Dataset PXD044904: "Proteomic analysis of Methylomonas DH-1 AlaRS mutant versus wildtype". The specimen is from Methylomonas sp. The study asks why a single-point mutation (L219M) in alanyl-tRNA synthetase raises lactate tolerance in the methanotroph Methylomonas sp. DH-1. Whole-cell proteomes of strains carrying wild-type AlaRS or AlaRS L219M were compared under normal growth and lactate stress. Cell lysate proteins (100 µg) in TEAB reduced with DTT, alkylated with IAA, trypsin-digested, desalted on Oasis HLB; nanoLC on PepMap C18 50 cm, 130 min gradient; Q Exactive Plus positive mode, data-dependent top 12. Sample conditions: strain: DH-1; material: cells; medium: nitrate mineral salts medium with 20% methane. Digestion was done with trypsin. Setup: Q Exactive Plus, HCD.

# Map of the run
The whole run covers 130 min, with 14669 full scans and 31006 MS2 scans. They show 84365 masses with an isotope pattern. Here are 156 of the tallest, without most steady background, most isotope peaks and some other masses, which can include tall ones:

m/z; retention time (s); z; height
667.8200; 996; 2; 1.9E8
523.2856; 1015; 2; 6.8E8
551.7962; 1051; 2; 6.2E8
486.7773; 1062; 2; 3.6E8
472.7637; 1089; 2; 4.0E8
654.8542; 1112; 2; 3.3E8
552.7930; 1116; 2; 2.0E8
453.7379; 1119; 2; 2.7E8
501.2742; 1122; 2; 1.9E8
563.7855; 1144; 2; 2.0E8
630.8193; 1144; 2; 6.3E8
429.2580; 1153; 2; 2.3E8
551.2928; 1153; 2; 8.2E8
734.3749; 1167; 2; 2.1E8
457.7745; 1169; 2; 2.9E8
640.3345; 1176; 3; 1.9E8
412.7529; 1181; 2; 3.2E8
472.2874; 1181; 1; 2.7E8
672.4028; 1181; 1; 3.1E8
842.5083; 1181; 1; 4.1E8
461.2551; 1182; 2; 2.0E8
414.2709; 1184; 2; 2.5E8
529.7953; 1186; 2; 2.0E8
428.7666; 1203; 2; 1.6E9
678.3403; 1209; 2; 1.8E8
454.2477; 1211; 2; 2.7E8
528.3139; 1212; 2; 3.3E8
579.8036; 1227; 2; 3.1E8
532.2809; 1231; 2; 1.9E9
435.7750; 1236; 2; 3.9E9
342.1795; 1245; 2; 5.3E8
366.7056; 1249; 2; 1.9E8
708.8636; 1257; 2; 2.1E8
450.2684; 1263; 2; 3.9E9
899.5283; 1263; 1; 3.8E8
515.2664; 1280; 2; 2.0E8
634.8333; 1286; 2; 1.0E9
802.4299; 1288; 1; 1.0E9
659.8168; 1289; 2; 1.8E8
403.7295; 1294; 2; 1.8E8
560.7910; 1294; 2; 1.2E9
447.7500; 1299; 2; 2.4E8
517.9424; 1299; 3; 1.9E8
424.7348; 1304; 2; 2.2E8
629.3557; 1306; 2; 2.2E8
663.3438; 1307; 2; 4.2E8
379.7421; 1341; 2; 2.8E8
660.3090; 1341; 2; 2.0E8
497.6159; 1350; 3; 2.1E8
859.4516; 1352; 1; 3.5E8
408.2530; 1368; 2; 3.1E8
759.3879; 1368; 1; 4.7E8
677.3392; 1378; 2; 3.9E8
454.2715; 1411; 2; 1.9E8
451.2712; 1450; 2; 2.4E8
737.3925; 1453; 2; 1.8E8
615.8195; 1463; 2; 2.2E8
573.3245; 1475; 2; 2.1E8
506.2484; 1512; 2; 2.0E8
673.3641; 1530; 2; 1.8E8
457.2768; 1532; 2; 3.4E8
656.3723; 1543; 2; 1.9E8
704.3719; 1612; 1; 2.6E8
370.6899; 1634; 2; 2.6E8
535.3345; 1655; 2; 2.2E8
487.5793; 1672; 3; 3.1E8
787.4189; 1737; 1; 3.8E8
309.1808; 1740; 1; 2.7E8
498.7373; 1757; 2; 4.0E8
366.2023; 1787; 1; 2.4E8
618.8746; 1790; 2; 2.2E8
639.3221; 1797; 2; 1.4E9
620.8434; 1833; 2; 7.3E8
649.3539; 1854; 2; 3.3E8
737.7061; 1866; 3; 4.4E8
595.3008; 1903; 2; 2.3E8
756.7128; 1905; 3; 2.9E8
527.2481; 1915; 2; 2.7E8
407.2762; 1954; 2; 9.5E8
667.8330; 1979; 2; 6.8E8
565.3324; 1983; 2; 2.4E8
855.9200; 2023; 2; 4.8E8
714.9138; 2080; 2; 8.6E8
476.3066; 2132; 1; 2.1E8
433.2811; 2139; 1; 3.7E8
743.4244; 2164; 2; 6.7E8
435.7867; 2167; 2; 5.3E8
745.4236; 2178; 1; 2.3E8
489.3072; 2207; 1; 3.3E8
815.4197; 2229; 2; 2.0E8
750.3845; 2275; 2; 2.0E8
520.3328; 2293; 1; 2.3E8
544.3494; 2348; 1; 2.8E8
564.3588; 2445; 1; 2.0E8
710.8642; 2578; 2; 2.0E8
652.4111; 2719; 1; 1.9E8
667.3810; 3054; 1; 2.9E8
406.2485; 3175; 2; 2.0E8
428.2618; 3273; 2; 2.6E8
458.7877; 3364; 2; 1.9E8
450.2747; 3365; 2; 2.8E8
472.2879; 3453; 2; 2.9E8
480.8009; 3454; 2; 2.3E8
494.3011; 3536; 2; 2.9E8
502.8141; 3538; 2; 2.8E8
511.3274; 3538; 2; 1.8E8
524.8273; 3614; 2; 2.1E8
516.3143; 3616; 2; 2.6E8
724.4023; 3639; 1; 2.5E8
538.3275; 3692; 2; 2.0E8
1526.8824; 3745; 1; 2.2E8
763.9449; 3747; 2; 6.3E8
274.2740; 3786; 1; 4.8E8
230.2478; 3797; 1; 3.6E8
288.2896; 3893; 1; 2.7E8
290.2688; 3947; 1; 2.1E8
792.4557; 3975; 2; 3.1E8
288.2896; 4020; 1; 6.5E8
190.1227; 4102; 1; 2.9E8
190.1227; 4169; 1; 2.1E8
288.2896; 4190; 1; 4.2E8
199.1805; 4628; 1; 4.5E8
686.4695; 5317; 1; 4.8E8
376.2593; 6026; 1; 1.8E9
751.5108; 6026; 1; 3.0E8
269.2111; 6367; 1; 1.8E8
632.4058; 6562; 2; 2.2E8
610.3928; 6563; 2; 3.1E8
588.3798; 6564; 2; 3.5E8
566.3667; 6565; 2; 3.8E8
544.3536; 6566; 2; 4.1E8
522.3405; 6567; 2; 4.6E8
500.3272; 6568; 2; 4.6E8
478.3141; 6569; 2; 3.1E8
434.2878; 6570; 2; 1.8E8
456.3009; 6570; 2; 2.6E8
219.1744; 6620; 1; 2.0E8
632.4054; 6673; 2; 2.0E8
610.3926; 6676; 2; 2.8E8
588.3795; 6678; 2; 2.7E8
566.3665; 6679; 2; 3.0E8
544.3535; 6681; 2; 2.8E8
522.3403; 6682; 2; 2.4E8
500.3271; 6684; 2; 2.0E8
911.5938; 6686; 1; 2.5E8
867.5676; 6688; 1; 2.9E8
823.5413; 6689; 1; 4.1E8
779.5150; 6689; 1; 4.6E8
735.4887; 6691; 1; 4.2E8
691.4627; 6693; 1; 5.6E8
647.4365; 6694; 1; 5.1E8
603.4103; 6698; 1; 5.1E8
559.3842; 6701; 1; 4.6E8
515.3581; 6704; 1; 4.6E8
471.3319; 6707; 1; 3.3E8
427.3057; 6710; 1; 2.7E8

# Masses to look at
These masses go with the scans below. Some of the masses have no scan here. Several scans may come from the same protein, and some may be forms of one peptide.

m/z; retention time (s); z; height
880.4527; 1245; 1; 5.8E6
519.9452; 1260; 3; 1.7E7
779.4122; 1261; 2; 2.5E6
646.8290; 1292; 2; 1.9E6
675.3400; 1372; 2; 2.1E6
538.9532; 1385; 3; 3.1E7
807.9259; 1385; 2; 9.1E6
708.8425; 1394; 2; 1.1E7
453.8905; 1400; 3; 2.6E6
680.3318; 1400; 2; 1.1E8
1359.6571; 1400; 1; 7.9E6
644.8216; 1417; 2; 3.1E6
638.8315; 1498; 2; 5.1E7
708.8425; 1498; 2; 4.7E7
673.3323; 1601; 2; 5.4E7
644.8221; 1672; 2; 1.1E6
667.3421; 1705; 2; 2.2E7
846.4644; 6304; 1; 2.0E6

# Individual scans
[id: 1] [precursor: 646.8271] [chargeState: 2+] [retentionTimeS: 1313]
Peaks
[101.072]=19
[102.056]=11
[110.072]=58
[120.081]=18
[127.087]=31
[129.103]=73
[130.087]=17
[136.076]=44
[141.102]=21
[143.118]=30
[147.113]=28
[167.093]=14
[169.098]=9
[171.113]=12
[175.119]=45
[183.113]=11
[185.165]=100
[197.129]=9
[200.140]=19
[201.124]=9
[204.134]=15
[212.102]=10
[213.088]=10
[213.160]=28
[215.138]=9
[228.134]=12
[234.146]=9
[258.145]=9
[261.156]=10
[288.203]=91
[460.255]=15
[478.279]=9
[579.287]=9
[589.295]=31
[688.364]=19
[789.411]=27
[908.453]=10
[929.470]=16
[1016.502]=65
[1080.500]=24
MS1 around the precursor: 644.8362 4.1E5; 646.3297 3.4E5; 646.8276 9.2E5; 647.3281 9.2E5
What each peak is: y1 +R (175.119) | y2 +L (288.203) | y4 +GD (460.255) | y5 +E (589.295) | y6 +V (688.364) | y7 +T (789.411) | y10 +SGM[Oxidation] (1080.500) | b2 +VI (213.160) | y9-CH4SO (929.470) | y10-CH4SO (1016.502) | a2 (185.165) | internal ISG (258.145) | Imm-E (102.056)
Call: VISGM[Oxidation]TVEGDLR
Conf.: 0.99
Competing matches: nothing close
Protein: Small ribosomal subunit protein uS13 (rpsM, A0AA91DAA1, Methylomonas koyamae)

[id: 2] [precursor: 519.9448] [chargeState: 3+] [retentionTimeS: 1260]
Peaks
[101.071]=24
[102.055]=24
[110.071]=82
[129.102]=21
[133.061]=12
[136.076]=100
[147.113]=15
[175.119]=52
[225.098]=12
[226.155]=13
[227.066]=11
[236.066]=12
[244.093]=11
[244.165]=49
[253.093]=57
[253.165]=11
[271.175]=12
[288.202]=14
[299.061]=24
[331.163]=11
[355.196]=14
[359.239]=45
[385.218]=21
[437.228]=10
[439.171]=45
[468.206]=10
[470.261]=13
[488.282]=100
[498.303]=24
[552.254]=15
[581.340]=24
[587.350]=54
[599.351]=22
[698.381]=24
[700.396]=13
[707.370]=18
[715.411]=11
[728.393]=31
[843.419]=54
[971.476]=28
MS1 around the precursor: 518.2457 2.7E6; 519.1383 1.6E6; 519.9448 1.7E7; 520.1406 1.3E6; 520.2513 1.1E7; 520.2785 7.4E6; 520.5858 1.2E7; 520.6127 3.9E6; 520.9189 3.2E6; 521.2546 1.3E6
What each peak is: y1 +R (175.119) | y2 +I (288.202) | y3 +A (359.239) | y4 +E (488.282) | y5 +V (587.350) | y6 +Q (715.411) | b3 +IRD (385.218) | b4 +L (498.303) | b5 +T (599.351) | b6 +E (728.393) | b7 +D (843.419) | b8 +Q (971.476) | y2-NH3 (271.175) | y6-NH3 (698.381) | b2-NH3 (253.165) | b5-H2O (581.340) | a6 (700.396) | internal DQ (244.093) | Imm-Q (101.071) | Imm-E (102.055)
Call: IRDLTEDQVEAIR
Conf.: 0.99
Competing matches: nothing close
Protein: Small ribosomal subunit protein uS13 (rpsM, A0AA91DAA1, Methylomonas koyamae)

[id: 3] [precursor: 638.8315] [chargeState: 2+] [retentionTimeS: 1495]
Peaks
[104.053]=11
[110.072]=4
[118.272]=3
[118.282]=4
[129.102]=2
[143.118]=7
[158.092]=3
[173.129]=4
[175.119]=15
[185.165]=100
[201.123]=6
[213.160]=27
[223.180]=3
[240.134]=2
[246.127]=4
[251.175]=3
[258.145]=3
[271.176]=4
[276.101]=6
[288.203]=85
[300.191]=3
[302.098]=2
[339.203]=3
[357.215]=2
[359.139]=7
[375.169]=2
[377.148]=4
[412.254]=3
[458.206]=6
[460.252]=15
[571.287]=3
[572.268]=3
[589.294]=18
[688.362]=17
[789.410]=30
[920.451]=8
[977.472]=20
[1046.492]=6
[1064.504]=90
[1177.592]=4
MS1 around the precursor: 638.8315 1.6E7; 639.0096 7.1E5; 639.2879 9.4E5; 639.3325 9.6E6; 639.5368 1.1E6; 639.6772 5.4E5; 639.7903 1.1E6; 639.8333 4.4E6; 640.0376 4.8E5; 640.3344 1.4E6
Compared with scan 1, the neutral mass is about 15.99 Da lighter. Recurring here: scan 1's b2, y1, y2, y4 and y7. Shifted by that mass: scan 1's y10 to 1064.504.
What each peak is: y1 +R (175.119) | y2 +L (288.203) | y4 +GD (460.252) | y7 +TVE (789.410) | y8 +M (920.451) | y9 +G (977.472) | y10 +S (1064.504) | y11 +I (1177.592) | b2 +VI (213.160) | b3 +S (300.191) | b4 +G (357.215) | y1-NH3 (158.092) | y2-NH3 (271.176) | y5-NH3 (572.268) | y10-H2O (1046.492) | b4-H2O (339.203) | b6-H2O (571.287) | a2 (185.165) | internal IS-CO (173.129) | internal IS (201.123) | internal ISG-H2O (240.134) | internal ISG (258.145) | internal SGM (276.101) | internal EGD (302.098) | internal SGMT (377.148) | Imm-M (104.053)
Call: VISGMTVEGDLR
Conf.: 0.99
Competing matches: nothing close
Protein: Small ribosomal subunit protein uS13 (rpsM, A0AA91DAA1, Methylomonas koyamae)

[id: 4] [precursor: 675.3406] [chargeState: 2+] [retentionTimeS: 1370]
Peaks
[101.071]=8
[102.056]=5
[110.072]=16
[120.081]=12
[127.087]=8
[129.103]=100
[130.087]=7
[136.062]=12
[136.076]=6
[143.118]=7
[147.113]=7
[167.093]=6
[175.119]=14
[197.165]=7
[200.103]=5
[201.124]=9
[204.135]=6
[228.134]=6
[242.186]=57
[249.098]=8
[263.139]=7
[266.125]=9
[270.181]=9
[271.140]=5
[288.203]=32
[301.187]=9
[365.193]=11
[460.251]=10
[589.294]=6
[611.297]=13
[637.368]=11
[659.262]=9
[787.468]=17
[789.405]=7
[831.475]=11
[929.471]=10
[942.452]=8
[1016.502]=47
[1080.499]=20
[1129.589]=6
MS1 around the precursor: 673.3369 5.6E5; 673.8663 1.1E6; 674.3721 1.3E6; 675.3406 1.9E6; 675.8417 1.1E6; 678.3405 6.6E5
Against scan 1, this peptide measures about 57.03 Da heavier. Shared peaks include scan 1's y1, y2, y4, y5, y7 and y10. Moved by the same mass: scan 1's b2 to 270.181.
What each peak is: y1 +R (175.119) | y2 +L (288.203) | y4 +GD (460.251) | y5 +E (589.294) | y7 +TV (789.405) | y10 +SGM[Oxidation] (1080.499) | b2 +[Carbamidomethyl]-VI (270.181) | y9-CH4SO (929.471) | y10-CH4SO (1016.502) | y11-CH4SO (1129.589) | a1 (129.103) | a2 (242.186) | internal IS (201.124) | Imm-E (102.056)
Call: [Carbamidomethyl]-VISGM[Oxidation]TVEGDLR
Conf.: 0.70
Competing matches: nothing close
Protein: Small ribosomal subunit protein uS13 (rpsM, A0AA91DAA1, Methylomonas koyamae), if the peptide is right

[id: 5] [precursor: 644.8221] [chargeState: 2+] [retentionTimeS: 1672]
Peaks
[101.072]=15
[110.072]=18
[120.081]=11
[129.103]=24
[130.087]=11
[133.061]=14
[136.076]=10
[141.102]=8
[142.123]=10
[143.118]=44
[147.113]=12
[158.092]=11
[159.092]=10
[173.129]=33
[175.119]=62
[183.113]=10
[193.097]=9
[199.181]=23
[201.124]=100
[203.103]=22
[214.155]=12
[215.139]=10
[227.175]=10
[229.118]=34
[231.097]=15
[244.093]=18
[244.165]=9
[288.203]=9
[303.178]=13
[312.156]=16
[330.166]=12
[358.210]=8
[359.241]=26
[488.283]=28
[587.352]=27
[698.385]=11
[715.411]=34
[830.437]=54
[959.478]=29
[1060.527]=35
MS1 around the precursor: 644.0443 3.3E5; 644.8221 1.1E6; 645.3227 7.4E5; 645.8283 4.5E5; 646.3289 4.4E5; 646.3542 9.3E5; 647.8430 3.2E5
Relative to scan 2, this peptide measures about 269.18 Da lighter. The peaks in common include scan 2's y1, y2, y3, y4, y5 and y6. Moved by the same mass: scan 2's b4 to 229.118 (b2 here), b5 to 330.166 (b3 here).
What each peak is: y1 +R (175.119) | y2 +I (288.203) | y3 +A (359.241) | y4 +E (488.283) | y5 +V (587.352) | y6 +Q (715.411) | y6++ (358.210) | y7 +D (830.437) | y8 +E (959.478) | y9 +T (1060.527) | b2 +DL (229.118) | b3 +T (330.166) | y1-NH3 (158.092) | y6-NH3 (698.385) | b3-H2O (312.156) | a2 (201.124) | internal TE-CO (203.103) | internal LT (215.139) | internal TE (231.097) | internal DQ (244.093) | Imm-Q (101.072)
Call: DLTEDQVEAIR
Conf.: 0.99
Competing matches: nothing close
Protein: Small ribosomal subunit protein uS13 (rpsM, A0AA91DAA1, Methylomonas koyamae)

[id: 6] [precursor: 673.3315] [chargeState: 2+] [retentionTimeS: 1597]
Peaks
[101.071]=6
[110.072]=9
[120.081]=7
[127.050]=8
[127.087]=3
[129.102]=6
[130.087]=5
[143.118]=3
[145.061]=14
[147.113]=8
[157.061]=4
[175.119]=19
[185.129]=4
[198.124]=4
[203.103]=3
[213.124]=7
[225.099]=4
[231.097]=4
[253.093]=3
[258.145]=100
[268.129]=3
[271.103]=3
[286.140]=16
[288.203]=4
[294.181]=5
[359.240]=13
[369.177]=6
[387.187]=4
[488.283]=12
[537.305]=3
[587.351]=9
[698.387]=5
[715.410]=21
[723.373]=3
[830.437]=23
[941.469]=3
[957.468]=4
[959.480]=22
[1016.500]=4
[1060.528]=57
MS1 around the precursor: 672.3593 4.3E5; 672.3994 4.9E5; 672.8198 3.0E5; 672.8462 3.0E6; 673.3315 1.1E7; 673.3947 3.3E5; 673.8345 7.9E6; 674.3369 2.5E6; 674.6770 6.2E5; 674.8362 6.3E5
Relative to scan 5, the neutral mass is about 57.02 Da heavier. Shared peaks include that scan's y2, y3, y4, y5, y6, y7, y8 and y9. Moved by the same mass: that scan's b2 to 286.140, b3 to 387.187.
What each peak is: y1 +R (175.119) | y2 +I (288.203) | y3 +A (359.240) | y4 +E (488.283) | y5 +V (587.351) | y5++ (294.181) | y6 +Q (715.410) | y7 +D (830.437) | y8 +E (959.480) | y9 +T (1060.528) | b2 +[Carbamidomethyl]-DL (286.140) | b3 +T (387.187) | y6-NH3 (698.387) | y8-H2O (941.469) | b2-H2O (268.129) | b3-H2O (369.177) | a1 (145.061) | a2 (258.145) | internal AI (185.129) | internal TE-CO (203.103) | internal TE (231.097) | Imm-Q (101.071)
Call: [Carbamidomethyl]-DLTEDQVEAIR
Conf.: 0.55
Competing matches: D[Carbamidomethyl]LTEDQVEAIR, probability 0.10
Protein: Small ribosomal subunit protein uS13 (rpsM, A0AA91DAA1, Methylomonas koyamae), if the peptide is right

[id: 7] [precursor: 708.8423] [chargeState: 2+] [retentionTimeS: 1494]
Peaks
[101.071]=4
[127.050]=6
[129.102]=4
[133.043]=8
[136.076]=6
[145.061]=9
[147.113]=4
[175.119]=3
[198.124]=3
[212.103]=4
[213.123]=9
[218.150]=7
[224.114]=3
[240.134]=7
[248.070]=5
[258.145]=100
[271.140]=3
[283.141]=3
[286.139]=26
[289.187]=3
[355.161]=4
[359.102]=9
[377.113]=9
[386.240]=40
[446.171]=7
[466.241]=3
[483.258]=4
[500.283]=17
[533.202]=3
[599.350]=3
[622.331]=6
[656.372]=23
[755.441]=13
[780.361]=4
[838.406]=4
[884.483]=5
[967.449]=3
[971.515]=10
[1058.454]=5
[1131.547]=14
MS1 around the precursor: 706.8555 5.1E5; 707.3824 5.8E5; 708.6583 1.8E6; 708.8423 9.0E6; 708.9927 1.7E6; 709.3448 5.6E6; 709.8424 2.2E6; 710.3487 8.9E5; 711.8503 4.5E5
What each peak is: y1 +K (147.113) | y2 +A (218.150) | y3 +A (289.187) | y4 +P (386.240) | y5 +N (500.283) | y6 +V (599.350) | y7 +G (656.372) | y8 +V (755.441) | y9 +E (884.483) | y10 +S (971.515) | y11 +C[Carbamidomethyl] (1131.547) | b2 +[Carbamidomethyl]-DI (286.139) | b3 +C[Carbamidomethyl] (446.171) | b4 +S (533.202) | y1-H2O (129.102) | y5-NH3 (483.258) | a1 (145.061) | a2 (258.145) | internal NP (212.103) | internal PAA (240.134) | internal C[Carbamidomethyl]S (248.070) | internal GVN (271.140) | internal NPA (283.141) | internal C[Carbamidomethyl]SE-H2O (359.102) | internal C[Carbamidomethyl]SE (377.113) | Imm-C(cam) (133.043)
Call: [Carbamidomethyl]-DIC[Carbamidomethyl]SEVGVNPAAK
Conf.: 0.65
Competing matches: D[Carbamidomethyl]IC[Carbamidomethyl]SEVGVNPAAK, probability 0.05
Protein: Small ribosomal subunit protein uS13 (rpsM, A0AA91DAA1, Methylomonas koyamae), if the peptide is right

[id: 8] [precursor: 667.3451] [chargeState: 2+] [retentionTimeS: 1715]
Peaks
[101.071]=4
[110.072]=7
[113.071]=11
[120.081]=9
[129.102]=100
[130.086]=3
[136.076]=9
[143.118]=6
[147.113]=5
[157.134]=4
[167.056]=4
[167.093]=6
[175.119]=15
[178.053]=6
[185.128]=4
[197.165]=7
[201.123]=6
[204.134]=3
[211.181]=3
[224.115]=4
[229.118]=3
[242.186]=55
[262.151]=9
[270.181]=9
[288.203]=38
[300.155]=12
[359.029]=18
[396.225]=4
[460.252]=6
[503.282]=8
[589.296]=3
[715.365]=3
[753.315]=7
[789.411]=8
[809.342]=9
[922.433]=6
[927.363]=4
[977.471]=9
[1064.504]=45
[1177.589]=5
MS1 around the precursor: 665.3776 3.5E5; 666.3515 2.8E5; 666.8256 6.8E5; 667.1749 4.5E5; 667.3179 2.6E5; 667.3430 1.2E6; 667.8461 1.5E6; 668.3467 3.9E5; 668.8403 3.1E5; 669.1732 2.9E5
Compared with scan 3, the neutral mass is about 57.03 Da heavier. Recurring here: scan 3's y1, y2, y4, y7, y9, y10 and y11. Shifted by that mass: that scan's b2 to 270.181.
What each peak is: y1 +R (175.119) | y2 +L (288.203) | y4 +GD (460.252) | y5 +E (589.296) | y7 +TV (789.411) | y9 +GM (977.471) | y10 +S (1064.504) | y11 +I (1177.589) | b2 +[Carbamidomethyl]-VI (270.181) | b4-H2O (396.225) | a1 (129.102) | a2 (242.186) | internal IS (201.123) | internal VE (229.118)
Call: [Carbamidomethyl]-VISGMTVEGDLR
Conf.: 0.90
Competing matches: nothing close
Protein: Small ribosomal subunit protein uS13 (rpsM, A0AA91DAA1, Methylomonas koyamae)

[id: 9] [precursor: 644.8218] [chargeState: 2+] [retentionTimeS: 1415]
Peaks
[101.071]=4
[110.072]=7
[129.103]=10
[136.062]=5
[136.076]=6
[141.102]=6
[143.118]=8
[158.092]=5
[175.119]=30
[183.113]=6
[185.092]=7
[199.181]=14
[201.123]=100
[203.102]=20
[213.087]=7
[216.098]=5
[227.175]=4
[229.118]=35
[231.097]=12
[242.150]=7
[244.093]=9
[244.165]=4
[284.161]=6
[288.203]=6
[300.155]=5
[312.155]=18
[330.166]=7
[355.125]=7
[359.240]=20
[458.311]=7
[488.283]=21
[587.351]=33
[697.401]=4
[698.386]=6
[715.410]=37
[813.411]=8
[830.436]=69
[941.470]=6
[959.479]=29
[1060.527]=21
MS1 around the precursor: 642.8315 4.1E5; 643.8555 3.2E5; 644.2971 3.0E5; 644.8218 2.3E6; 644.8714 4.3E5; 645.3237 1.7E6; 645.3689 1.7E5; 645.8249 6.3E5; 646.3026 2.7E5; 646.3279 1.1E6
The same precursor as scan 5, but 4 min earlier. The peaks in common include scan 5's y2, y3, y4, y5, y6, y7, y8 and y9.
What each peak is: y1 +R (175.119) | y2 +I (288.203) | y3 +A (359.240) | y4 +E (488.283) | y5 +V (587.351) | y6 +Q (715.410) | y7 +D (830.436) | y8 +E (959.479) | y9 +T (1060.527) | b2 +DL (229.118) | b3 +T (330.166) | y1-NH3 (158.092) | y6-H2O (697.401) | y6-NH3 (698.386) | y7-NH3 (813.411) | y8-H2O (941.470) | b3-H2O (312.155) | a2 (201.123) | internal TE-CO (203.102) | internal TE-H2O (213.087) | internal DQ-CO (216.098) | internal TE (231.097) | internal DQ (244.093) | internal VEA (300.155) | Imm-Q (101.071)
Call: DLTEDQVEAIR
Conf.: 0.99
Competing matches: nothing close
Protein: Small ribosomal subunit protein uS13 (rpsM, A0AA91DAA1, Methylomonas koyamae)

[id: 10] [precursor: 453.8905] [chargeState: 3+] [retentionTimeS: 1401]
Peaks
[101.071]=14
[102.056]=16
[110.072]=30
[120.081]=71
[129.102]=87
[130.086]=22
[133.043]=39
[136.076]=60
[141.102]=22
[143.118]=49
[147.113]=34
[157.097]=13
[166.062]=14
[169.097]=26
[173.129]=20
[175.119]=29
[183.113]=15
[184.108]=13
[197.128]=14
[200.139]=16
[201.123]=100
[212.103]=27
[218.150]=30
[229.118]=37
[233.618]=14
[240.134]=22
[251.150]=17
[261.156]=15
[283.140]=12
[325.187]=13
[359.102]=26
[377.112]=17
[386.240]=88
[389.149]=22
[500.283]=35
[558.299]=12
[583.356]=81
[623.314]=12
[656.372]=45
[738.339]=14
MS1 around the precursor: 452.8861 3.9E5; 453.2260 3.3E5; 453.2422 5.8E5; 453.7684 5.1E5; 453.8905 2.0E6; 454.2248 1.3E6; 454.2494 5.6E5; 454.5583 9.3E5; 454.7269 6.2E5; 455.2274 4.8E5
What each peak is: y1 +K (147.113) | y2 +A (218.150) | y4 +PA (386.240) | y5 +N (500.283) | y7 +GV (656.372) | b2 +DI (229.118) | b3 +C[Carbamidomethyl] (389.149) | y1-H2O (129.102) | y1-NH3 (130.086) | y2-H2O (200.139) | a2 (201.123) | internal PAA (240.134) | internal NPA (283.140) | internal C[Carbamidomethyl]SE-H2O (359.102) | internal C[Carbamidomethyl]SE (377.112) | Imm-E (102.056) | Imm-C(cam) (133.043)
Call: DIC[Carbamidomethyl]SEVGVNPAAK
Conf.: 0.99
Competing matches: nothing close
Protein: Small ribosomal subunit protein uS13 (rpsM, A0AA91DAA1, Methylomonas koyamae)

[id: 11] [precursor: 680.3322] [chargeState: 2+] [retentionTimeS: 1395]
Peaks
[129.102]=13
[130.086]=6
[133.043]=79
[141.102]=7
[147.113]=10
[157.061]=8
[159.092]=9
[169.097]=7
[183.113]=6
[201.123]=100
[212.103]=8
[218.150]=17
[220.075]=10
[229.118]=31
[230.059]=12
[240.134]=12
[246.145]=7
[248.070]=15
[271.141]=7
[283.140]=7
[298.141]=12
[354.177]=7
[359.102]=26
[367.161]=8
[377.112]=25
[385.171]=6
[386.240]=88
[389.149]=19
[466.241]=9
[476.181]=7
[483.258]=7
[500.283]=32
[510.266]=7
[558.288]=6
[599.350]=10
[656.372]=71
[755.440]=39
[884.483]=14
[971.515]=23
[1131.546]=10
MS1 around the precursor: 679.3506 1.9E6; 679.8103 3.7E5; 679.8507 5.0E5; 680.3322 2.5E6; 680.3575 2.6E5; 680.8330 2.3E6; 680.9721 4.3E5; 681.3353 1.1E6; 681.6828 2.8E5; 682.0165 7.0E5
The same neutral mass as scan 10, at another charge and at about the same time. Shared peaks include scan 10's b2, b3, y1, y2, y4, y5 and y7.
What each peak is: y1 +K (147.113) | y2 +A (218.150) | y4 +PA (386.240) | y5 +N (500.283) | y6 +V (599.350) | y7 +G (656.372) | y8 +V (755.440) | y9 +E (884.483) | y10 +S (971.515) | y11 +C[Carbamidomethyl] (1131.546) | b2 +DI (229.118) | b3 +C[Carbamidomethyl] (389.149) | b4 +S (476.181) | y1-H2O (129.102) | y1-NH3 (130.086) | y5-NH3 (483.258) | a2 (201.123) | internal PA-CO (141.102) | internal PA (169.097) | internal NP (212.103) | internal C[Carbamidomethyl]S-CO (220.075) | internal C[Carbamidomethyl]S-H2O (230.059) | internal PAA (240.134) | internal C[Carbamidomethyl]S (248.070) | internal GVN (271.141) | internal NPA (283.140) | internal NPAA (354.177) | internal C[Carbamidomethyl]SE-H2O (359.102) | internal C[Carbamidomethyl]SE (377.112) | Imm-C(cam) (133.043)
Call: DIC[Carbamidomethyl]SEVGVNPAAK
Conf.: 0.99
Competing matches: nothing close
Protein: Small ribosomal subunit protein uS13 (rpsM, A0AA91DAA1, Methylomonas koyamae)

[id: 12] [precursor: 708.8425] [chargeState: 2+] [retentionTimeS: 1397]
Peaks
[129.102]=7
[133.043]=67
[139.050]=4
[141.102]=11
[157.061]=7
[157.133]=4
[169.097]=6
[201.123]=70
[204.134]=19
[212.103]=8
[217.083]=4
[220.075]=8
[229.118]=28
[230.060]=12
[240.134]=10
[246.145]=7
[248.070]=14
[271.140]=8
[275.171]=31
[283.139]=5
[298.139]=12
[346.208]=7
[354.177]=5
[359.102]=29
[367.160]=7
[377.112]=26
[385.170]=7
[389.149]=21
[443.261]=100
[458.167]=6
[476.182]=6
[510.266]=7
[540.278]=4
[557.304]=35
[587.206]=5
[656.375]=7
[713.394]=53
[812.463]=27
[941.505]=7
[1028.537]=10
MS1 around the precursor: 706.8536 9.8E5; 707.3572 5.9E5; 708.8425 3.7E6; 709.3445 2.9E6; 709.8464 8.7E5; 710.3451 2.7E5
What each peak is: none made
Call: no reliable match

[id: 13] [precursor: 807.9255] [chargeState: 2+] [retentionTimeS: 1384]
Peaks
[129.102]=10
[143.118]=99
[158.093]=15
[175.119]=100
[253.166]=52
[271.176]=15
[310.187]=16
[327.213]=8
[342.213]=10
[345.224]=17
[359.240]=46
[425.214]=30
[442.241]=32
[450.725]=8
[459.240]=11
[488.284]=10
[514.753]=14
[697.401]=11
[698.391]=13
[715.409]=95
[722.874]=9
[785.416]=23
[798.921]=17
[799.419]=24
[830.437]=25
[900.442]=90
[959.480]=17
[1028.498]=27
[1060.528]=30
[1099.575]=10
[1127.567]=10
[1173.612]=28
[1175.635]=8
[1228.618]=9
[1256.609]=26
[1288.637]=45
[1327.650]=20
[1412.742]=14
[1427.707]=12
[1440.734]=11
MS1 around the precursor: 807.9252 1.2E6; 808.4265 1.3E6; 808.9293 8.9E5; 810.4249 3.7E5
Relative to scan 2, this peptide measures about 57.02 Da heavier. Recurring here: that scan's y1, y3, y4 and y6. Moved by the same mass: scan 2's b3 to 442.241, b6 to 785.416, b7 to 900.442, b8 to 1028.498.
What each peak is: y1 +R (175.119) | y3 +AI (359.240) | y4 +E (488.284) | y6 +QV (715.409) | y7 +D (830.437) | y8 +E (959.480) | y9 +T (1060.528) | y10 +L (1173.612) | y11 +D (1288.637) | y12++ +R (722.874) | b2 +[Carbamidomethyl]-IR (327.213) | b3 +D (442.241) | b6 +LTE (785.416) | b7 +D (900.442) | b7++ (450.725) | b8 +Q (1028.498) | b8++ (514.753) | b9 +V (1127.567) | b10 +E (1256.609) | b11 +A (1327.650) | b12 +I (1440.734) | y1-NH3 (158.093) | y2-NH3 (271.176) | y3-NH3 (342.213) | y6-H2O (697.401) | y12-NH3 (1427.707) | b2-NH3 (310.187) | b3-NH3 (425.214) | a1 (143.118) | a9 (1099.575) | a10 (1228.618) | a12 (1412.742) | precursor-H2O++ (798.921) | precursor-NH3++ (799.419)
Call: [Carbamidomethyl]-IRDLTEDQVEAIR
Conf.: 0.85
Competing matches: nothing close
Protein: Small ribosomal subunit protein uS13 (rpsM, A0AA91DAA1, Methylomonas koyamae)

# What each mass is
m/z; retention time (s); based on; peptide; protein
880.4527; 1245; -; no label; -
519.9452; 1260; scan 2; IRDLTEDQVEAIR; rpsM
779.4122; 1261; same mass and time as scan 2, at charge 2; IRDLTEDQVEAIR; rpsM
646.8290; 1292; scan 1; VISGM[Oxidation]TVEGDLR; rpsM
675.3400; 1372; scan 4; [Carbamidomethyl]-VISGM[Oxidation]TVEGDLR (uncertain); rpsM, if the peptide is right
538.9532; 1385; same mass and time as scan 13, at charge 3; [Carbamidomethyl]-IRDLTEDQVEAIR; rpsM
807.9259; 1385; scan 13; [Carbamidomethyl]-IRDLTEDQVEAIR; rpsM
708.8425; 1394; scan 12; no label; -
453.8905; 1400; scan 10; DIC[Carbamidomethyl]SEVGVNPAAK; rpsM
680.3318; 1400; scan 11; DIC[Carbamidomethyl]SEVGVNPAAK; rpsM
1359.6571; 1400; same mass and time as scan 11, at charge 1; DIC[Carbamidomethyl]SEVGVNPAAK; rpsM
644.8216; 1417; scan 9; DLTEDQVEAIR; rpsM
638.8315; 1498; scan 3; VISGMTVEGDLR; rpsM
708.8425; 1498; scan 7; [Carbamidomethyl]-DIC[Carbamidomethyl]SEVGVNPAAK (uncertain); rpsM, if the peptide is right
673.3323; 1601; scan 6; [Carbamidomethyl]-DLTEDQVEAIR (uncertain); rpsM, if the peptide is right
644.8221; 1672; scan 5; DLTEDQVEAIR; rpsM
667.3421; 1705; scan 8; [Carbamidomethyl]-VISGMTVEGDLR; rpsM
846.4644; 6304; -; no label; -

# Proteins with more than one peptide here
- Scans 1, 2, 3, 5, 8, 9, 10, 11 and 13: 4 peptides of Small ribosomal subunit protein uS13 (rpsM, A0AA91DAA1, Methylomonas koyamae). These scans cover residues 32-57 and 59-70 of its 118 residues. Scans 4, 6 and 7 may belong here too.